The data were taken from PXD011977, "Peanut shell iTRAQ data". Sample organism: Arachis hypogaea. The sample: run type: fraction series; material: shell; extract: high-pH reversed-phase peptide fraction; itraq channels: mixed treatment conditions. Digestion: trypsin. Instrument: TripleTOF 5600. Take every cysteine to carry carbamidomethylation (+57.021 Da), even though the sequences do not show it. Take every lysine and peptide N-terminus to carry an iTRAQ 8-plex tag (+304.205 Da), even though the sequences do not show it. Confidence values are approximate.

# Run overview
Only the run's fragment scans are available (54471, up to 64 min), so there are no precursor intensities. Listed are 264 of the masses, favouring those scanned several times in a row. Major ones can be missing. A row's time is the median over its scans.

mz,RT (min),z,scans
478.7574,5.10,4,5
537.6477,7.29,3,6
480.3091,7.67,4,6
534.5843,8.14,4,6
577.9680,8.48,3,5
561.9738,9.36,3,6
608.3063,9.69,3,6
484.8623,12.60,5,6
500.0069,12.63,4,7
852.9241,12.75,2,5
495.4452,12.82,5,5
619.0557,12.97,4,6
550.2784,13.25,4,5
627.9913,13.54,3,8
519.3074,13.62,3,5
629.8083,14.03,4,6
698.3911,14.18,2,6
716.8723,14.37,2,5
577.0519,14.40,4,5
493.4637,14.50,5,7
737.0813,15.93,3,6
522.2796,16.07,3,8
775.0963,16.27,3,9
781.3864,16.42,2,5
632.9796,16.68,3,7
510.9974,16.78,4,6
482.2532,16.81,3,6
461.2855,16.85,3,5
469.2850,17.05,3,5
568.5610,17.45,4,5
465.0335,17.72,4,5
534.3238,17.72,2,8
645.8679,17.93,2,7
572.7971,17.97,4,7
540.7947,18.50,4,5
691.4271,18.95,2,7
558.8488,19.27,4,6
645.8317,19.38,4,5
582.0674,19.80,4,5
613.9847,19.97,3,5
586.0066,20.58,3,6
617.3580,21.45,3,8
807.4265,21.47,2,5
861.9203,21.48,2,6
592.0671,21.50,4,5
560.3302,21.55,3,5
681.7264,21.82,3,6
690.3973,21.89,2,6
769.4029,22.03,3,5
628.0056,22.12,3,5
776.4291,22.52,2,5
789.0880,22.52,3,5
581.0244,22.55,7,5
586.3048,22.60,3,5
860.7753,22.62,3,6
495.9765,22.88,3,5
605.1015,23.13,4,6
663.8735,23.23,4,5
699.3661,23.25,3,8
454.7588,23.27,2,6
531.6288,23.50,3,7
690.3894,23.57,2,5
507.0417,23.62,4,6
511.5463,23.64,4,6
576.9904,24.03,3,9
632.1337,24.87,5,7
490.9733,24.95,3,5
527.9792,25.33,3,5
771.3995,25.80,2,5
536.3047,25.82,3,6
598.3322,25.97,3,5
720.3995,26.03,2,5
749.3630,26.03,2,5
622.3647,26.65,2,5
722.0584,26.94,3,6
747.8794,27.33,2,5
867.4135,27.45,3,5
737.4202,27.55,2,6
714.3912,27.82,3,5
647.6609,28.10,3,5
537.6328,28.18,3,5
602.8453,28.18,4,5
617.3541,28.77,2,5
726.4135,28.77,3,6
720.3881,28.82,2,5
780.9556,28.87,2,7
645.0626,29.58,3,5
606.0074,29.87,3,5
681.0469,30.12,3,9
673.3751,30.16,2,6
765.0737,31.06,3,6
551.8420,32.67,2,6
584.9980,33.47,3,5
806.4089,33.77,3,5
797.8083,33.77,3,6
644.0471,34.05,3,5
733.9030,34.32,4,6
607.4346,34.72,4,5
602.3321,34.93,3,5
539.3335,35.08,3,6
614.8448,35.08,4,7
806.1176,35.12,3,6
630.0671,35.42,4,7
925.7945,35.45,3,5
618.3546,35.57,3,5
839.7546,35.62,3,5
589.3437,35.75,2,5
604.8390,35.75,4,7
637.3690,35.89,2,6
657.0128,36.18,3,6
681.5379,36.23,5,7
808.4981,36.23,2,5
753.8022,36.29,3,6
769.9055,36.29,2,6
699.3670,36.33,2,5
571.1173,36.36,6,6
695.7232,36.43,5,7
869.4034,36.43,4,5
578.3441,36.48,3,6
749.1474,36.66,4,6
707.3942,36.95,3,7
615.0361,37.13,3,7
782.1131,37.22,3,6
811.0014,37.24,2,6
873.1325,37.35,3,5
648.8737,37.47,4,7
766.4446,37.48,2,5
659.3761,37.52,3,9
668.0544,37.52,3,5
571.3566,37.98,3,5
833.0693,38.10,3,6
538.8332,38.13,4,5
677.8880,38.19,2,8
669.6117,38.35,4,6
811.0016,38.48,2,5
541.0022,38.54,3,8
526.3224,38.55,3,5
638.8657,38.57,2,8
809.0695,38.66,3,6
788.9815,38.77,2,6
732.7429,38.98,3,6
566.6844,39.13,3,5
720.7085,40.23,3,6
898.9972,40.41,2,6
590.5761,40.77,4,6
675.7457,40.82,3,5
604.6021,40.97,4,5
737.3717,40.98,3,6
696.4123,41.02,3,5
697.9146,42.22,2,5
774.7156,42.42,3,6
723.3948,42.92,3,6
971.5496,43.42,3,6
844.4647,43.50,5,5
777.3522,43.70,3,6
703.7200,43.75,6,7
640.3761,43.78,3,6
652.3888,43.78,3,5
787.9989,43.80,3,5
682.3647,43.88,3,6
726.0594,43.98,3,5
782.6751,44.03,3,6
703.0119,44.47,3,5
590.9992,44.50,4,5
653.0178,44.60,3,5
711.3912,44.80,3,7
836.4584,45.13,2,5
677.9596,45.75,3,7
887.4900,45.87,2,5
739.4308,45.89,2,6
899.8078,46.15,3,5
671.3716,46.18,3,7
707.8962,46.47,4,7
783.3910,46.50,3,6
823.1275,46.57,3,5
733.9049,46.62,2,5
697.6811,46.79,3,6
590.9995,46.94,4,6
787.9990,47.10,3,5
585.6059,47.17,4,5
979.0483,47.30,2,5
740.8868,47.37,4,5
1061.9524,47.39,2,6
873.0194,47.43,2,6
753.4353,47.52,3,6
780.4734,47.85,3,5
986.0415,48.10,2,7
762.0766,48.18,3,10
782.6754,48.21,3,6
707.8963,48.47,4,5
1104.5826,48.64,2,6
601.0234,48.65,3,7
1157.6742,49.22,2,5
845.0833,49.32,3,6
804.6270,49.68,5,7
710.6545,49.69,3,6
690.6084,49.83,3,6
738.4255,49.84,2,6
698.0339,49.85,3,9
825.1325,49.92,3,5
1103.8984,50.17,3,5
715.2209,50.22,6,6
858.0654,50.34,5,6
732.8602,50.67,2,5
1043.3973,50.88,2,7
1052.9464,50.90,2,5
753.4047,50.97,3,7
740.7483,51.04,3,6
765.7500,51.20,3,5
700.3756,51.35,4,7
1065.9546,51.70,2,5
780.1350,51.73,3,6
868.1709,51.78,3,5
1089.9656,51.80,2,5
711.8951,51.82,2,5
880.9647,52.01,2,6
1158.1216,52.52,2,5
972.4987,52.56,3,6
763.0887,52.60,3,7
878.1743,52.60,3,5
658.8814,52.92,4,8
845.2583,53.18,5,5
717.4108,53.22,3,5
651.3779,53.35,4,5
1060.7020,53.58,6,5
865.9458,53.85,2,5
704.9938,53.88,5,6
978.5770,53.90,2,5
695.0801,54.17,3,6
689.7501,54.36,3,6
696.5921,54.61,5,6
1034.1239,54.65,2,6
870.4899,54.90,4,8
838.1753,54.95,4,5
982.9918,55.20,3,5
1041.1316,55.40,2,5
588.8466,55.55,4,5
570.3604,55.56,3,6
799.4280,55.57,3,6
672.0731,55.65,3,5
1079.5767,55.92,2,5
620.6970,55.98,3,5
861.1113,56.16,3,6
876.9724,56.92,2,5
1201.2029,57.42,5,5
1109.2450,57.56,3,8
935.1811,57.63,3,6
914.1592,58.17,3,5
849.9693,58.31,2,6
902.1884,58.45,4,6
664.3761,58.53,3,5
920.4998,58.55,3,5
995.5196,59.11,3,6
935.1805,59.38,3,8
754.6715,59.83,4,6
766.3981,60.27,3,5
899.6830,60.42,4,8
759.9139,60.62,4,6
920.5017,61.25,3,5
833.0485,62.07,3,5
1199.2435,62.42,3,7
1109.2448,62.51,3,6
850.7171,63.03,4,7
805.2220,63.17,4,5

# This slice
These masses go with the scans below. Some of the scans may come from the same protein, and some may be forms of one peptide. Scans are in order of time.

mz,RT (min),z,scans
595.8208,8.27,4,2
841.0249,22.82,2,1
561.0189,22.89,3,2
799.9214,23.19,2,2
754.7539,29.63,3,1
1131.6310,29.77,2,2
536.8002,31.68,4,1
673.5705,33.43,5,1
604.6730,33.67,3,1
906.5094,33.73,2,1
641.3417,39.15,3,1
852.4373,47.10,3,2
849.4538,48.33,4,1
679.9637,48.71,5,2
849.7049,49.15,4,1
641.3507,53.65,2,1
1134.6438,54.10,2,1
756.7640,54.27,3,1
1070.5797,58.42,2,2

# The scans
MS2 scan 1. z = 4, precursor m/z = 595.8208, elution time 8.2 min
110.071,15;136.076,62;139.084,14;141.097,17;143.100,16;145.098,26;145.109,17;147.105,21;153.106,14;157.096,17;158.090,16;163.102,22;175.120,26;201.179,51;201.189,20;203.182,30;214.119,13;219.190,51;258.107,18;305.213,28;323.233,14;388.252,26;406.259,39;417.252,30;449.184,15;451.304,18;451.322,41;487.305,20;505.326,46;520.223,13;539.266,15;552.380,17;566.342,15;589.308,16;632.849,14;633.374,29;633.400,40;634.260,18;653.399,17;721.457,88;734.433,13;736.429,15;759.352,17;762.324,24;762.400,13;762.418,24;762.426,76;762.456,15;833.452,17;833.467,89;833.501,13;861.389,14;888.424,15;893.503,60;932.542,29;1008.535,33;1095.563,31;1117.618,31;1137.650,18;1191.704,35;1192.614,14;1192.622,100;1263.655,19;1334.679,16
Fragment matches: 1192.62 is y_9, 833.47 is b_5, 721.46 is y_4, 762.43 is b_4, 893.50 is y_6, 505.33 is b_2, 406.26 is b_1, 1008.54 is y_7, 1117.62 is b_8, 1095.56 is y_8, 932.54 is b_6, 305.21 is cleaved tag, 175.12 is y_1, 1263.66 is y_10, 258.11 is int. QE, 158.09 is y_1-NH3, 1334.68 is y_11, 734.43 is a_4, 214.12 is int. VN
Matches:
1) TVQEAVNAAPSN[+0.9840]GN[+0.9840]GGKR [confident]
From: pectinesterase (Ahy_A03g012114, A0A445DSJ9)

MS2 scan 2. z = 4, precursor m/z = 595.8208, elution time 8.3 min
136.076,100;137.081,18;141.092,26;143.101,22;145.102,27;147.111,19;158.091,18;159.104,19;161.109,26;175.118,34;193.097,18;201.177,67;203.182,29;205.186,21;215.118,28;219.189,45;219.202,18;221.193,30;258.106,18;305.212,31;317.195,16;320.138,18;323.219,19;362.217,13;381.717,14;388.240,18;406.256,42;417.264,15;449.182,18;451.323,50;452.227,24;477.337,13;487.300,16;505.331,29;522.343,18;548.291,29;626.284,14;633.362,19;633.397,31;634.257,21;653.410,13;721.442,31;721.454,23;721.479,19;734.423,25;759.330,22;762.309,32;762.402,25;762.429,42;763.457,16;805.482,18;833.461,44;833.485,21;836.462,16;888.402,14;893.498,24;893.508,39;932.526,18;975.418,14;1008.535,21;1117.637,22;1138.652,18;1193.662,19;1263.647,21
Same precursor as scan 1 and at about the same time. Recurring here: scan 1's b_5, b_6, b_8, y_1, y_4, y_6, y_7 and y_10.
Fragment matches: 833.46 is b_5, 762.43 is b_4, 406.26 is b_1, 893.51 is y_6, 175.12 is y_1, 305.21 is cleaved tag, 633.40 is b_3, 505.33 is b_2, 548.29 is y_8^2+, 721.45 is y_4, 1117.64 is b_8, 1008.54 is y_7, 1263.65 is y_10, 158.09 is y_1-NH3, 932.53 is b_6, 477.34 is a_2
Matches:
1) TVQEAVNAAPSN[+0.9840]GN[+0.9840]GGKR [confident]
From: pectinesterase (Ahy_A03g012114, A0A445DSJ9)

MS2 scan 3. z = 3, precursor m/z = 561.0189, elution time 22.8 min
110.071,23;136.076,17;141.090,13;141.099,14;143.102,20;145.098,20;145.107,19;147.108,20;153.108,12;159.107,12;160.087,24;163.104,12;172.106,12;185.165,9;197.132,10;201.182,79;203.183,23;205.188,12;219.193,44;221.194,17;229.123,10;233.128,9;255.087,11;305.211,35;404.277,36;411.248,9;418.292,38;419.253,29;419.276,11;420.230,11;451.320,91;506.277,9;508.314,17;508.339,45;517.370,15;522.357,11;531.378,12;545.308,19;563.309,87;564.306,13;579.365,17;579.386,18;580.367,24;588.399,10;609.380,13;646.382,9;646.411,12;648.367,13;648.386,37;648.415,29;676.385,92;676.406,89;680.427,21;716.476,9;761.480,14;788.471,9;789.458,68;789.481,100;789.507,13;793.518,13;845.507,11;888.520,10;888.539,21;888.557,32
Fragment matches: 789.48 is b_5, 676.39 is b_4, 451.32 is y_1, 563.31 is b_3, 508.34 is y_2, 305.21 is cleaved tag, 419.25 is b_1, 888.54 is b_6, 680.43 is y_4, 545.31 is b_3-H2O, 579.39 is y_3, 761.48 is a_5, 793.52 is y_5
Matches:
1) NSGLLVLTAGK [confident]
From: acetylornithine transaminase (Ahy_B09g095321, A0A444XDG6)

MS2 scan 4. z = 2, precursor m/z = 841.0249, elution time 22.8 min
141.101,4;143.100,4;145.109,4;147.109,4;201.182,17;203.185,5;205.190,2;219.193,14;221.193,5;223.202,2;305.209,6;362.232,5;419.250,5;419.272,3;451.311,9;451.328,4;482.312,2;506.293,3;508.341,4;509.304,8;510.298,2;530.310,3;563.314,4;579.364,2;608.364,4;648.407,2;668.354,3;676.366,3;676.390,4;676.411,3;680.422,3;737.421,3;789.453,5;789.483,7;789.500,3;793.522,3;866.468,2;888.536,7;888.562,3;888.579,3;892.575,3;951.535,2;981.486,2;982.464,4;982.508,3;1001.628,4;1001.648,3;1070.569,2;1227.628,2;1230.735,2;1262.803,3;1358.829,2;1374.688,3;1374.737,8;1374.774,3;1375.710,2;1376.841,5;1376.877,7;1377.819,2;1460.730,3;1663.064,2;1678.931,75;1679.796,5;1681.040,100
Same neutral mass as scan 3, in a different charge state and at about the same time. The peaks in common include that scan's b_3, b_4, b_5, b_6, y_1, y_2, y_4 and y_5.
Fragment matches: 1681.04 is p, 451.31 is y_1, 888.54 is b_6, 789.48 is b_5, 419.25 is b_1, 676.39 is b_4, 1001.63 is b_7, 563.31 is b_3, 508.34 is y_2, 793.52 is y_5, 680.42 is y_4, 892.58 is y_6, 1262.80 is y_10, 506.29 is b_2, 1230.74 is b_10
Matches:
1) NSGLLVLTAGK [probable]
From: acetylornithine transaminase (Ahy_B09g095321, A0A444XDG6)

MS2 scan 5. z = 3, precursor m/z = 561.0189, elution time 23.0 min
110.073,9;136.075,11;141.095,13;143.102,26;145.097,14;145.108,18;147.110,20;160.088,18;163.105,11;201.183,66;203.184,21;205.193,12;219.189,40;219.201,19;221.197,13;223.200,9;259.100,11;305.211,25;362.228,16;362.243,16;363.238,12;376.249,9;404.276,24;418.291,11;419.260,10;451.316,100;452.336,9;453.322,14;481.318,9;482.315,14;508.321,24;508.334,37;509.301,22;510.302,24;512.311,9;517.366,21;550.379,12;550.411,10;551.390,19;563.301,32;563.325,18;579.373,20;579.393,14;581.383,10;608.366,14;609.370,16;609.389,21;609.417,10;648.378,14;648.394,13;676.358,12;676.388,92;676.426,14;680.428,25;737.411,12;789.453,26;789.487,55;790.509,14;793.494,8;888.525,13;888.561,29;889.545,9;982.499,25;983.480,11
The same precursor as scan 3 and at about the same time. The peaks in common include scan 3's b_1, b_3, b_4, b_5, y_1, y_2, y_3 and y_4.
Fragment matches: 451.32 is y_1, 676.39 is b_4, 789.49 is b_5, 508.33 is y_2, 563.30 is b_3, 888.56 is b_6, 305.21 is cleaved tag, 680.43 is y_4, 579.37 is y_3, 648.39 is a_4, 419.26 is b_1, 793.49 is y_5
Matches:
1) NSGLLVLTAGK [confident]
From: acetylornithine transaminase (Ahy_B09g095321, A0A444XDG6)

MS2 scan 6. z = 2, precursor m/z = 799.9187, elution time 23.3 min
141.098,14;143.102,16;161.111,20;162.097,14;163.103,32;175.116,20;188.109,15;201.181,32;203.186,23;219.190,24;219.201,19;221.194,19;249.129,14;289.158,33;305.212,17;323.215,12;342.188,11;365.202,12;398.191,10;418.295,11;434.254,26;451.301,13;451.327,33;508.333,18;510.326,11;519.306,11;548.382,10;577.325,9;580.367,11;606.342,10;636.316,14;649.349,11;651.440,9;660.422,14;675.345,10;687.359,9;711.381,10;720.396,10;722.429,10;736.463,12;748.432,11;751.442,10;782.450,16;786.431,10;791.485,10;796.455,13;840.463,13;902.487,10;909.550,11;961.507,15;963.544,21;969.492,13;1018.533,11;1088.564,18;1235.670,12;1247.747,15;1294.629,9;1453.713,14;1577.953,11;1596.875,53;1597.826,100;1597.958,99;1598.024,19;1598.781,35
Fragment matches: 289.16 is y_2, 434.25 is b_1, 963.54 is y_8, 175.12 is y_1, 305.21 is cleaved tag, 782.45 is y_7-H2O, 636.32 is b_3, 969.49 is b_6
Matches:
1) ESDYAVLLDNR [unlikely]
2) EDSYYWK [unlikely]
From: Fungal lipase-like domain-containing protein (Ahy_B09g100253, A0A444XWC4), if the peptide is right

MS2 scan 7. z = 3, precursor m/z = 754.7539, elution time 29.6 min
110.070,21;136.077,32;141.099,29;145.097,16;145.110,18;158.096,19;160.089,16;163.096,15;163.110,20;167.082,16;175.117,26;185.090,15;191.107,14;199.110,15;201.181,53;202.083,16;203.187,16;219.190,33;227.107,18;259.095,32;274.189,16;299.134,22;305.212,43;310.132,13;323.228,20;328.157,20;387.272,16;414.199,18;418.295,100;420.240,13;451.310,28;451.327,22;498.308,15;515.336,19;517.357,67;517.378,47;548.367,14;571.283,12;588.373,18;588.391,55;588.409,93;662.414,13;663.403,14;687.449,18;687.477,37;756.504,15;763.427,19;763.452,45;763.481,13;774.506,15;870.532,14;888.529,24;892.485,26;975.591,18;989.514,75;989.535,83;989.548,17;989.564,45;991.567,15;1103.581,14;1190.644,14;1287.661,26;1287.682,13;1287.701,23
Fragment matches: 418.30 is b_1, 588.41 is b_3, 517.36 is b_2, 763.45 is y_6, 305.21 is cleaved tag, 687.48 is b_4, 892.49 is y_7, 175.12 is y_1, 1287.66 is y_11, 888.53 is b_6, 299.13 is int. NSP, 515.34 is y_4, 975.59 is b_7, 989.55 is y_8, 274.19 is y_2, 387.27 is y_3, 498.31 is y_4-NH3, 774.51 is b_5, 756.50 is b_5-H2O, 1103.58 is y_9, 870.53 is b_6-H2O
Matches:
1) IVAVSNSPSNPETFQIVR [confident]
From: Uncharacterized protein (Ahy_A05g021729, A0A445CY69)

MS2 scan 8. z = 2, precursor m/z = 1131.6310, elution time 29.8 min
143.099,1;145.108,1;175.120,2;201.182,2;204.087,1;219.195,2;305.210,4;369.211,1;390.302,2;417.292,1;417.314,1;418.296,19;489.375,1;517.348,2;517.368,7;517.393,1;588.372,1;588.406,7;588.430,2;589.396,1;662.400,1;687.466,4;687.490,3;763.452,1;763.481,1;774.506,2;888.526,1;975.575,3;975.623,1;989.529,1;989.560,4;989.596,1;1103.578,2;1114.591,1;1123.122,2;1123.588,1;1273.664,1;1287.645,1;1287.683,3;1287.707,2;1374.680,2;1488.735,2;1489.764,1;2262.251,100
Same neutral mass as scan 7, in a different charge state and at about the same time. Shared peaks include scan 7's b_4, b_5, b_7, y_1, y_6, y_8, y_9 and y_11.
Fragment matches: 2262.25 is p, 418.30 is b_1, 517.37 is b_2, 588.41 is b_3, 687.47 is b_4, 1287.68 is y_11, 975.58 is b_7, 1123.12 is p-NH3^2+, 390.30 is a_1, 1103.58 is y_9, 175.12 is y_1, 1374.68 is y_12, 774.51 is b_5, 1488.74 is y_13, 763.45 is y_6, 989.53 is y_8, 489.38 is a_2, 662.40 is y_5
Matches:
1) IVAVSNSPSNPETFQIVR [confident]
From: Uncharacterized protein (Ahy_A05g021729, A0A445CY69)

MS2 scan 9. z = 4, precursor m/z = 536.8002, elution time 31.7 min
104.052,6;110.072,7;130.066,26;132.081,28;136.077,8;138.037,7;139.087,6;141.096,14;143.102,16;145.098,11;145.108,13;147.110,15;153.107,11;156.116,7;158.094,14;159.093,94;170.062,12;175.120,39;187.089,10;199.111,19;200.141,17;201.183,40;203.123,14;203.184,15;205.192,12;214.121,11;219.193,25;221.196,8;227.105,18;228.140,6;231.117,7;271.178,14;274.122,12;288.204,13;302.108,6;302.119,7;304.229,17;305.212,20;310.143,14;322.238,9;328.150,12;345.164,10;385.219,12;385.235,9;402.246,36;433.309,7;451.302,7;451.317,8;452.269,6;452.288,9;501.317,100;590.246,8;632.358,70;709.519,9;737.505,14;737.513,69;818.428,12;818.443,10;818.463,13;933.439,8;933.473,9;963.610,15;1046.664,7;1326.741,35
Fragment matches: 501.32 is y_4, 159.09 is imm W, 632.36 is y_5, 737.51 is b_1, 175.12 is y_1, 402.25 is y_3, 1326.74 is b_6, 305.21 is cleaved tag, 227.11 is int. PE, 963.61 is b_3, 158.09 is y_1-NH3, 310.14 is int. PET-H2O, 271.18 is y_2-NH3, 203.12 is int. MV-CO, 288.20 is y_2, 818.43 is y_6, 328.15 is int. PET, 385.22 is y_3-NH3, 214.12 is int. VN, 933.47 is y_7, 709.52 is a_1, 590.25 is int. PETFD, 231.12 is int. MV, 1046.66 is b_4-H2O, 104.05 is imm M
Matches:
1) KPETFDWMVNIR [confident]
From: Peptidase M20 dimerisation domain-containing protein (Ahy_B09g095086, A0A444XDA0)

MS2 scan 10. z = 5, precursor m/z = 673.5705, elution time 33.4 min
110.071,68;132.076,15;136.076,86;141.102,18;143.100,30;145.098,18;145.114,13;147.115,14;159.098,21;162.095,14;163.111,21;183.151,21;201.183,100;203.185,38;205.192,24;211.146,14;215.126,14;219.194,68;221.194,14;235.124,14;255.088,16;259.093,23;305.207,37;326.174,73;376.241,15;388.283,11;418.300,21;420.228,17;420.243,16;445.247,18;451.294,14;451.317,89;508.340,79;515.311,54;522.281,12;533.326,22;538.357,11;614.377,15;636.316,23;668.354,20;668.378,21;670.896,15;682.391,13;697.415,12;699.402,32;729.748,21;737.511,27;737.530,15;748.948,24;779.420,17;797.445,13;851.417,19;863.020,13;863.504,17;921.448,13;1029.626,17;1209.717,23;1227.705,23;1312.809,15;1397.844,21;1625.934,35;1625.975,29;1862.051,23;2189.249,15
Fragment matches: 451.32 is y_1, 136.08 is imm Y, 508.34 is y_2, 326.17 is y_3-NH3^2+, 110.07 is imm H, 515.31 is b_3^2+, 1625.93 is b_9, 737.51 is b_1, 748.95 is b_8^2+, 1227.71 is b_5, 1209.72 is b_5-H2O, 1862.05 is b_11, 668.38 is y_3, 1397.84 is b_7, 729.75 is b_14^3+, 1029.63 is b_3, 670.90 is b_6^2+, 863.02 is b_10^2+
Matches:
1) KYEPTIGVEVHPLDFFTNCGK [confident]
From: GTP-binding nuclear protein (Ahy_A08g040852, A0A445C0U3)

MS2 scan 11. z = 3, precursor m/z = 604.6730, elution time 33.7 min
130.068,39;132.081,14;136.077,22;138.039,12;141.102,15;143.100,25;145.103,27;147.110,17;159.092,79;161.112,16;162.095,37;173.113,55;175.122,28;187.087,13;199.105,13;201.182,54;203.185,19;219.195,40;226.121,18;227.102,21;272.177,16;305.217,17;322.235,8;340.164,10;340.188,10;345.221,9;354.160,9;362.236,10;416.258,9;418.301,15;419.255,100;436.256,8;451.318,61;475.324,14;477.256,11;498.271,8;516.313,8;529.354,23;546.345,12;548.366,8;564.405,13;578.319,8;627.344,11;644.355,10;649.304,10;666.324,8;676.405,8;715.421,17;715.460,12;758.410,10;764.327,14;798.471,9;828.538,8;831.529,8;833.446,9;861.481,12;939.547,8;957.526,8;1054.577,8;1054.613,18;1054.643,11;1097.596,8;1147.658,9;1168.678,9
Fragment matches: 419.26 is b_1, 159.09 is imm W, 173.11 is y_3^2+, 175.12 is y_1, 529.35 is y_5, 1054.61 is y_9, 715.42 is y_6, 627.34 is b_3-NH3, 340.19 is int. PEL, 644.36 is b_3, 340.16 is int. PQN, 758.41 is b_4, 416.26 is y_4, 345.22 is y_3, 516.31 is b_2, 939.55 is y_8-H2O, 1097.60 is b_7
Matches:
1) NPQNPELWLAAVR [confident]
From: Ubiquitin-like domain-containing protein (Ahy_A03g011105, A0A445DPL4)

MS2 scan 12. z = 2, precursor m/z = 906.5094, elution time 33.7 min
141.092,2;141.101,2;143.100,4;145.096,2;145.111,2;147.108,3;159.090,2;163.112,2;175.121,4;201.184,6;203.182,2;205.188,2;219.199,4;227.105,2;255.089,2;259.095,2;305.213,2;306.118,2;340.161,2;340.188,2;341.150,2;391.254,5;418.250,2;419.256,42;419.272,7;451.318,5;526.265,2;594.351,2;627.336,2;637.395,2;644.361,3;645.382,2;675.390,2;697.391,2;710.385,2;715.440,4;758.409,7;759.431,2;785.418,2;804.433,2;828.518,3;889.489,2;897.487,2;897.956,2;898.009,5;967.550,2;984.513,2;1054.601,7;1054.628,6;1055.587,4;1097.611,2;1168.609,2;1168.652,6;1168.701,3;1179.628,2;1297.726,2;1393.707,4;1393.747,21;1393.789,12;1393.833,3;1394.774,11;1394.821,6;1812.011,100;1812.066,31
Same neutral mass as scan 11, in a different charge state and at about the same time. The peaks in common include scan 11's b_1, b_3, b_4, b_7, y_1 and y_9.
Fragment matches: 1812.01 is p, 419.26 is b_1, 1393.75 is y_12, 1054.60 is y_9, 758.41 is b_4, 1168.65 is y_10, 898.01 is p-NH3^2+, 391.25 is a_1, 175.12 is y_1, 828.52 is y_7, 644.36 is b_3, 340.19 is int. PEL, 984.51 is b_6, 697.39 is y_12^2+, 305.21 is cleaved tag, 159.09 is imm W, 526.27 is int. PELW, 341.15 is int. NPE, 340.16 is int. PQN, 1097.61 is b_7, 897.49 is p-H2O^2+, 627.34 is b_3-NH3, 710.39 is int. PELWLA
Matches:
1) NPQNPELWLAAVR [confident]
From: Ubiquitin-like domain-containing protein (Ahy_A03g011105, A0A445DPL4)

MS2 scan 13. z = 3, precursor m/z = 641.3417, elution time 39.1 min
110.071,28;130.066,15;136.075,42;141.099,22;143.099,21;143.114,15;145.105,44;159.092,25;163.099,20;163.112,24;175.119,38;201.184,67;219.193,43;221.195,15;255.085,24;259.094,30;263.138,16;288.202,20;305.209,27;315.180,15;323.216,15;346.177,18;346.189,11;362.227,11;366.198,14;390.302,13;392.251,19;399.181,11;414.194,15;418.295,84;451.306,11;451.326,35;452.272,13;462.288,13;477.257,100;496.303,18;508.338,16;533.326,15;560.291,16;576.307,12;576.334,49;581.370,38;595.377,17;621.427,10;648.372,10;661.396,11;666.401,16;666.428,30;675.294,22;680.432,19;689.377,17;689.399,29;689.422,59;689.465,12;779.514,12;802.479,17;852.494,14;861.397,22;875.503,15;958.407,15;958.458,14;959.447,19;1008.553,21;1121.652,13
Fragment matches: 418.30 is b_1, 136.08 is imm Y, 175.12 is y_1, 581.37 is b_2, 159.09 is imm W, 861.40 is y_7, 675.29 is y_6, 680.43 is b_3, 560.29 is y_5, 958.46 is y_8, 390.30 is a_1, 346.19 is y_3
Matches:
1) IYVGNLPWDVDNGR [confident]
From: galactinol--sucrose galactosyltransferase (Ahy_B03g068695, A0A445AAQ5)
Another precursor seems to contribute: GDVLIIDNLAVLHAR (3+), giving 496.30 is y_4, 576.33 is b_3, 689.42 is b_4, 1121.65 is y_10

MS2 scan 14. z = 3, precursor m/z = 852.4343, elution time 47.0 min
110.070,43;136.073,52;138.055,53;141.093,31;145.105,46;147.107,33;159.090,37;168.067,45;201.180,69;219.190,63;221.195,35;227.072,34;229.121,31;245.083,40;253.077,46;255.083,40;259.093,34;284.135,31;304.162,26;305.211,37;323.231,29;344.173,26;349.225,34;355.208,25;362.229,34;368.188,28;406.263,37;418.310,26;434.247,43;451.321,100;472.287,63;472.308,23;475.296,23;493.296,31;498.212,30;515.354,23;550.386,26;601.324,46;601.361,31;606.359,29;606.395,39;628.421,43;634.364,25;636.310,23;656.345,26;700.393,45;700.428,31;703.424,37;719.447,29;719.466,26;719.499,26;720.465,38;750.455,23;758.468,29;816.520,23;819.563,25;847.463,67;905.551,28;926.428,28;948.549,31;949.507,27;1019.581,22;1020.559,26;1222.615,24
Fragment matches: 847.46 is y_7, 472.29 is y_4, 601.32 is y_5, 700.39 is y_6, 406.26 is b_1, 305.21 is cleaved tag, 493.30 is b_2, 905.55 is b_6, 719.47 is b_4
Matches:
1) TSILVSEEDEEATFVEPSLR [probable]
From: Fructose-1,6-bisphosphatase, cytosolic (Ahy_A05g021850, A0A444YX51)

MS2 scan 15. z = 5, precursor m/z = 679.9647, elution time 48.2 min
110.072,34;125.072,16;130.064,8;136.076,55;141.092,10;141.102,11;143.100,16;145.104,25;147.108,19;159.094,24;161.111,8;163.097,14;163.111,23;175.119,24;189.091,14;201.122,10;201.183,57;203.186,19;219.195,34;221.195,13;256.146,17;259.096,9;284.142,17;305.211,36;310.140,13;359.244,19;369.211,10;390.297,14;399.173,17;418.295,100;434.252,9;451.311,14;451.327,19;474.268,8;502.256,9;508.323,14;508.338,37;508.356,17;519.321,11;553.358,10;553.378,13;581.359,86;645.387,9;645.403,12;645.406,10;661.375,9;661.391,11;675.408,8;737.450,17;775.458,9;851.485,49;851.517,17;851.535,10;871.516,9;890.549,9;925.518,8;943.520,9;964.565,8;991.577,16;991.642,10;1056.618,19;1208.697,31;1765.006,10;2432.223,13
Relative to scan 13, this peptide measures about 1473.78 Da heavier. Shared peaks include scan 13's b_1 and b_2. Moved by the same mass: that scan's y_8 to 2432.22 (y_18 here).
Fragment matches: 418.30 is b_1, 581.36 is b_2, 136.08 is imm Y, 851.49 is b_5, 508.34 is y_2, 305.21 is cleaved tag, 110.07 is imm H, 159.09 is imm W, 737.45 is b_4, 390.30 is a_1, 451.31 is y_1, 2432.22 is y_18, 645.40 is y_3, 553.36 is a_2, 964.57 is b_6
Matches:
1) IYVGNLPWDVDN[+0.9840]GRLEQIFSEHGK [likely]
2) IYVGNLPWDVDNGRLEQIFSEHGK picked at isotope +1 [unlikely]
From: galactinol--sucrose galactosyltransferase (Ahy_B03g068695, A0A445AAQ5)

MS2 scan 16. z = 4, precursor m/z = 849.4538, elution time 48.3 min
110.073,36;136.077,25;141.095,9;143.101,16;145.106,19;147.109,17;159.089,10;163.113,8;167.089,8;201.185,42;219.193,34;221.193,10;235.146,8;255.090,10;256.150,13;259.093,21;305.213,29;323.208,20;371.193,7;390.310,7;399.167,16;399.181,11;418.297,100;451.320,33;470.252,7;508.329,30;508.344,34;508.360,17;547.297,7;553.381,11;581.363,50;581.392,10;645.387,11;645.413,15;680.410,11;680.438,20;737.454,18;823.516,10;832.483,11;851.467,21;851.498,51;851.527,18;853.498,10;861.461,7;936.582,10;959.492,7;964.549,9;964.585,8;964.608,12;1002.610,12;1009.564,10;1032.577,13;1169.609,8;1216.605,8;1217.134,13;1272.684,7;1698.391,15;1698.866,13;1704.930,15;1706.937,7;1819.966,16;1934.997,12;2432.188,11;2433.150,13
Compared with scan 13, this peptide measures about 1472.78 Da heavier. The peaks in common include that scan's b_1, b_2 and b_3.
Fragment matches: 418.30 is b_1, 851.50 is b_5, 581.36 is b_2, 110.07 is imm H, 508.34 is y_2, 451.32 is y_1, 305.21 is cleaved tag, 136.08 is imm Y, 323.21 is y_3^2+, 680.44 is b_3, 737.45 is b_4, 399.17 is int. PWD, 1704.93 is y_12, 645.39 is y_3, 159.09 is imm W, 936.58 is a_6, 964.59 is b_6, 861.46 is y_5, 1272.68 is y_19^2+, 390.31 is a_1, 371.19 is int. LEQ
Matches:
1) IYVGNLPWDVDNGRLEQIFSEHGK [probable]
From: galactinol--sucrose galactosyltransferase (Ahy_B03g068695, A0A445AAQ5)

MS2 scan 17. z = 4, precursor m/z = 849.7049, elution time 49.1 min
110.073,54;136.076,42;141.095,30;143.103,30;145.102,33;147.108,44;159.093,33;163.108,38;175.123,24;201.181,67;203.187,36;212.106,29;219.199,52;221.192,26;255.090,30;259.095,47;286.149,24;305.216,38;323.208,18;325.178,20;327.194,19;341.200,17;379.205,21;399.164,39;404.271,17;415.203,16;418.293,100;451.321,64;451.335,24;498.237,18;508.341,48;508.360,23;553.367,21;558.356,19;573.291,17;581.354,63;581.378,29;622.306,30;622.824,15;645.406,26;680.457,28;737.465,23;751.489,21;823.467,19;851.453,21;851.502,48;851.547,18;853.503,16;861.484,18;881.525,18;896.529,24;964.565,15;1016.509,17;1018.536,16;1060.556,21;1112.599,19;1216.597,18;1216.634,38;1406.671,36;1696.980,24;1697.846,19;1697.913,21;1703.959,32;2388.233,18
Relative to scan 16, this peptide measures about 1.00 Da heavier. The peaks in common include that scan's b_1, b_2, b_5, b_6, y_1, y_2 and y_3^2+.
Fragment matches: 418.29 is b_1, 451.32 is y_1, 581.35 is b_2, 110.07 is imm H, 851.50 is b_5, 508.34 is y_2, 136.08 is imm Y, 399.16 is int. PWD, 305.22 is cleaved tag, 159.09 is imm W, 645.41 is y_3, 379.21 is y_4-NH3^2+, 553.37 is a_2, 498.24 is int. PWDV, 2388.23 is b_18, 861.48 is y_5, 323.21 is y_3^2+, 1216.60 is y_18^2+, 964.57 is b_6
Matches:
1) IYVGNLPWDVDN[+0.9840]GRLEQIFSEHGK [likely]
2) IYVGNLPWDVDNGRLEQIFSEHGK picked at isotope +1 [unlikely]
From: galactinol--sucrose galactosyltransferase (Ahy_B03g068695, A0A445AAQ5)

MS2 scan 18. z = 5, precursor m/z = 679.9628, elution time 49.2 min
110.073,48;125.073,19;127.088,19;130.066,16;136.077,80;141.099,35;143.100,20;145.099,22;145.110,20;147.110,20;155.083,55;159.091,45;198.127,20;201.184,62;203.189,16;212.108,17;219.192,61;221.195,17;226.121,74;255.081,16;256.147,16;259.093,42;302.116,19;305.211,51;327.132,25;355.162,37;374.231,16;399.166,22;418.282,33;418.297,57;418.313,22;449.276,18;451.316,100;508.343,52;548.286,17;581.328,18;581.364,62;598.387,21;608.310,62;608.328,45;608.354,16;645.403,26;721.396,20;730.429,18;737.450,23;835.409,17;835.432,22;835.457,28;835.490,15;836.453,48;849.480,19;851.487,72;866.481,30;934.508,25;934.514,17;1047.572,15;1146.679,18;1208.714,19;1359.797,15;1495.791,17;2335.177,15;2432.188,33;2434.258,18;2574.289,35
Compared with scan 16, this peptide measures about 0.99 Da heavier. The peaks in common include scan 16's b_1, b_2, b_4, b_5, y_1 and y_2.
Fragment matches: 451.32 is y_1, 136.08 is imm Y, 851.49 is b_5, 581.36 is b_2, 418.30 is b_1, 508.34 is y_2, 305.21 is cleaved tag, 110.07 is imm H, 159.09 is imm W, 2432.19 is y_18, 645.40 is y_3, 737.45 is b_4, 399.17 is int. PWD, 2335.18 is y_17
Matches:
1) IYVGNLPWDVDN[+0.9840]GRLEQIFSEHGK [possible]
2) IYVGNLPWDVDNGRLEQIFSEHGK picked at isotope +1 [unlikely]
From: galactinol--sucrose galactosyltransferase (Ahy_B03g068695, A0A445AAQ5), if the peptide is right

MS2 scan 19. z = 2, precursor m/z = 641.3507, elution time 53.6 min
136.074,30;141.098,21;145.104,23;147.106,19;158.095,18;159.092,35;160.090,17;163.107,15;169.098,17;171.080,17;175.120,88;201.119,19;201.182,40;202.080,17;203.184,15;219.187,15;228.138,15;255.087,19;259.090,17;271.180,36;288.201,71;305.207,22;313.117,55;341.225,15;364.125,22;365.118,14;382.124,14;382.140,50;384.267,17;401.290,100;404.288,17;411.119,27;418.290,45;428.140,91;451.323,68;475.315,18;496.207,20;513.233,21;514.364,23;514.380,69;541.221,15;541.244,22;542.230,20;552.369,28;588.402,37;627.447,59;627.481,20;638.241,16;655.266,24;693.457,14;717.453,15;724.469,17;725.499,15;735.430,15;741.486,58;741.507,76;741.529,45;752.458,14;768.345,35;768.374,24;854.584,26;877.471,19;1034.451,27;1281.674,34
Fragment matches: -
Matches: none found

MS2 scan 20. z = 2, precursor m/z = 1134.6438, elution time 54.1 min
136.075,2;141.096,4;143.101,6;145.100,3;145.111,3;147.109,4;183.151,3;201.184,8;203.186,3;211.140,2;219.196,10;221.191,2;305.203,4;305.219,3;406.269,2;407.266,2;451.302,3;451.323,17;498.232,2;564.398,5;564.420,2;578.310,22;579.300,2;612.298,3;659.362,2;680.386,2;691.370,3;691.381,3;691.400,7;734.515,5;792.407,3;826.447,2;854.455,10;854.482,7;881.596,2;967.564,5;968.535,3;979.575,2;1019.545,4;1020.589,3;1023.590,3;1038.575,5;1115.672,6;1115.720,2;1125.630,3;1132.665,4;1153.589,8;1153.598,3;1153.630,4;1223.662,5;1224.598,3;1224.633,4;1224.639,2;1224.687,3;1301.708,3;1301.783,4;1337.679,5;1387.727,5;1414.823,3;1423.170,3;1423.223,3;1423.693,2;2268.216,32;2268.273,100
Fragment matches: 2268.27 is p, 578.31 is b_3, 451.32 is y_1, 854.46 is b_5, 691.40 is b_4, 1115.67 is y_7, 1038.58 is b_7, 1387.73 is b_10, 734.52 is y_4, 564.40 is y_2, 1414.82 is y_10, 1153.60 is b_8, 1125.63 is p-H2O^2+, 136.08 is imm Y, 1224.64 is b_9
Matches:
1) TGDLYIADAYFGLLK [confident]
From: Strictosidine synthase conserved region domain-containing protein (Ahy_B03g067198, A0A445A659)

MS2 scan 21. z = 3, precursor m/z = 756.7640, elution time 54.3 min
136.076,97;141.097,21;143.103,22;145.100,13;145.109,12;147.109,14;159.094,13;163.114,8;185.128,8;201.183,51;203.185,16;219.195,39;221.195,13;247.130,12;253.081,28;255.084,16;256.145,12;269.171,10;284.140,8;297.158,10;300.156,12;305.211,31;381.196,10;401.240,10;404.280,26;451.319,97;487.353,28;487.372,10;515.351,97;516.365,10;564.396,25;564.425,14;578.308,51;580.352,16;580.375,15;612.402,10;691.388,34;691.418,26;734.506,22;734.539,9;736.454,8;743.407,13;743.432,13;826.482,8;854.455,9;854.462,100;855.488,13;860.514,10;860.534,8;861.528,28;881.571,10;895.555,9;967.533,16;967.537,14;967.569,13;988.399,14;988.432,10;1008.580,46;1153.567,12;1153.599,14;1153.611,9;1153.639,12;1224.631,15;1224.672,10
Same neutral mass as scan 20, at another charge and at about the same time. The peaks in common include that scan's b_3, b_4, b_5, b_8, b_9, y_1, y_2 and y_4.
Fragment matches: 136.08 is imm Y, 451.32 is y_1, 578.31 is b_3, 691.39 is b_4, 305.21 is cleaved tag, 564.40 is y_2, 734.51 is y_4, 1224.63 is b_9, 967.54 is b_6, 1153.60 is b_8, 300.16 is int. IAD, 881.57 is y_5, 854.46 is b_5
Matches:
1) TGDLYIADAYFGLLK [confident]
From: Strictosidine synthase conserved region domain-containing protein (Ahy_B03g067198, A0A445A659)

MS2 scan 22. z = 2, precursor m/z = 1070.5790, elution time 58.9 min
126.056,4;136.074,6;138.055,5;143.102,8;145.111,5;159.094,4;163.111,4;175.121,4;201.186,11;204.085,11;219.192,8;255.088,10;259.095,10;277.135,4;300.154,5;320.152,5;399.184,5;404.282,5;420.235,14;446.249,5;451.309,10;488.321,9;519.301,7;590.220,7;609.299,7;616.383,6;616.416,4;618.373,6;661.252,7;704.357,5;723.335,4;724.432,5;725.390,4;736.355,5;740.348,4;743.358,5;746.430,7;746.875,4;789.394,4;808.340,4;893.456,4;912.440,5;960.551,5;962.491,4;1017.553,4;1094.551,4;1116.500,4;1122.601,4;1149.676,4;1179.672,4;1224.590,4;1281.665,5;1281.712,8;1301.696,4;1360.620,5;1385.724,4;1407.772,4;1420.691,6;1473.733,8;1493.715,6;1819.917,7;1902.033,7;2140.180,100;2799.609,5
Fragment matches: 2140.18 is p, 420.24 is b_1, 488.32 is y_4, 519.30 is b_2, 746.43 is b_4, 618.37 is b_3, 136.07 is imm Y, 1281.67 is y_11, 960.55 is b_6, 175.12 is y_1, 1017.55 is y_9
Matches:
1) DVVQITYTEAIDLLSR [probable]
From: asparagine--tRNA ligase (Ahy_A01g002875, A0A445ES10)

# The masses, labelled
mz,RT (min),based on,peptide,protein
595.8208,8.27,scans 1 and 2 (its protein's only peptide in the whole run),TVQEAVNAAPSN[+0.9840]GN[+0.9840]GGKR,pectinesterase (A0A445DSJ9) (rests on one peptide)
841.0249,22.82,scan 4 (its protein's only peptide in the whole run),NSGLLVLTAGK,acetylornithine transaminase (A0A444XDG6) (rests on one peptide)
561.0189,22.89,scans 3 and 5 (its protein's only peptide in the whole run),NSGLLVLTAGK,acetylornithine transaminase (A0A444XDG6) (rests on one peptide)
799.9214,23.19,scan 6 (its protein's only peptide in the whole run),ESDYAVLLDNR (only a guess),"Fungal lipase-like domain-containing protein (A0A444XWC4), if the peptide is right (rests on one peptide)"
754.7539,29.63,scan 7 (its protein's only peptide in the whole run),IVAVSNSPSNPETFQIVR,Uncharacterized protein (A0A445CY69) (rests on one peptide)
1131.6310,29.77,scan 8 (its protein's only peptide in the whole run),IVAVSNSPSNPETFQIVR,Uncharacterized protein (A0A445CY69) (rests on one peptide)
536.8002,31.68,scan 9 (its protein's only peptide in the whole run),KPETFDWMVNIR,Peptidase M20 dimerisation domain-containing protein (A0A444XDA0) (rests on one peptide)
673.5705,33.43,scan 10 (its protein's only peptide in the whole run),KYEPTIGVEVHPLDFFTNCGK,GTP-binding nuclear protein (A0A445C0U3) (rests on one peptide)
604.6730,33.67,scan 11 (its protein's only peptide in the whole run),NPQNPELWLAAVR,Ubiquitin-like domain-containing protein (A0A445DPL4) (rests on one peptide)
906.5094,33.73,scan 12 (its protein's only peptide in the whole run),NPQNPELWLAAVR,Ubiquitin-like domain-containing protein (A0A445DPL4) (rests on one peptide)
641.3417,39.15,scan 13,IYVGNLPWDVDNGR,galactinol--sucrose galactosyltransferase (A0A445AAQ5)
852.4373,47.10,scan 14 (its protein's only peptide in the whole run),TSILVSEEDEEATFVEPSLR,"Fructose-1,6-bisphosphatase, cytosolic (A0A444YX51) (rests on one peptide)"
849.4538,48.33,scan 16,IYVGNLPWDVDNGRLEQIFSEHGK,galactinol--sucrose galactosyltransferase (A0A445AAQ5)
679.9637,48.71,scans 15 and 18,IYVGNLPWDVDN[+0.9840]GRLEQIFSEHGK (uncertain),galactinol--sucrose galactosyltransferase (A0A445AAQ5)
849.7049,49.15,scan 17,IYVGNLPWDVDN[+0.9840]GRLEQIFSEHGK (modification uncertain),galactinol--sucrose galactosyltransferase (A0A445AAQ5)
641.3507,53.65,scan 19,unassigned,-
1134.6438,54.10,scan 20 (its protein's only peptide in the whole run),TGDLYIADAYFGLLK,Strictosidine synthase conserved region domain-containing protein (A0A445A659) (rests on one peptide)
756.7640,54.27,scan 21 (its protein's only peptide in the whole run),TGDLYIADAYFGLLK,Strictosidine synthase conserved region domain-containing protein (A0A445A659) (rests on one peptide)
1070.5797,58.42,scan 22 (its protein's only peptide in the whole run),DVVQITYTEAIDLLSR,asparagine--tRNA ligase (A0A445ES10) (rests on one peptide)

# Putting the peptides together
- Scans 13, 15, 16 and 17: 2 peptides of galactinol--sucrose galactosyltransferase (Ahy_B03g068695, A0A445AAQ5). These scans cover residues 1013-1036 of its 1095 residues. Scan 18 may belong here too.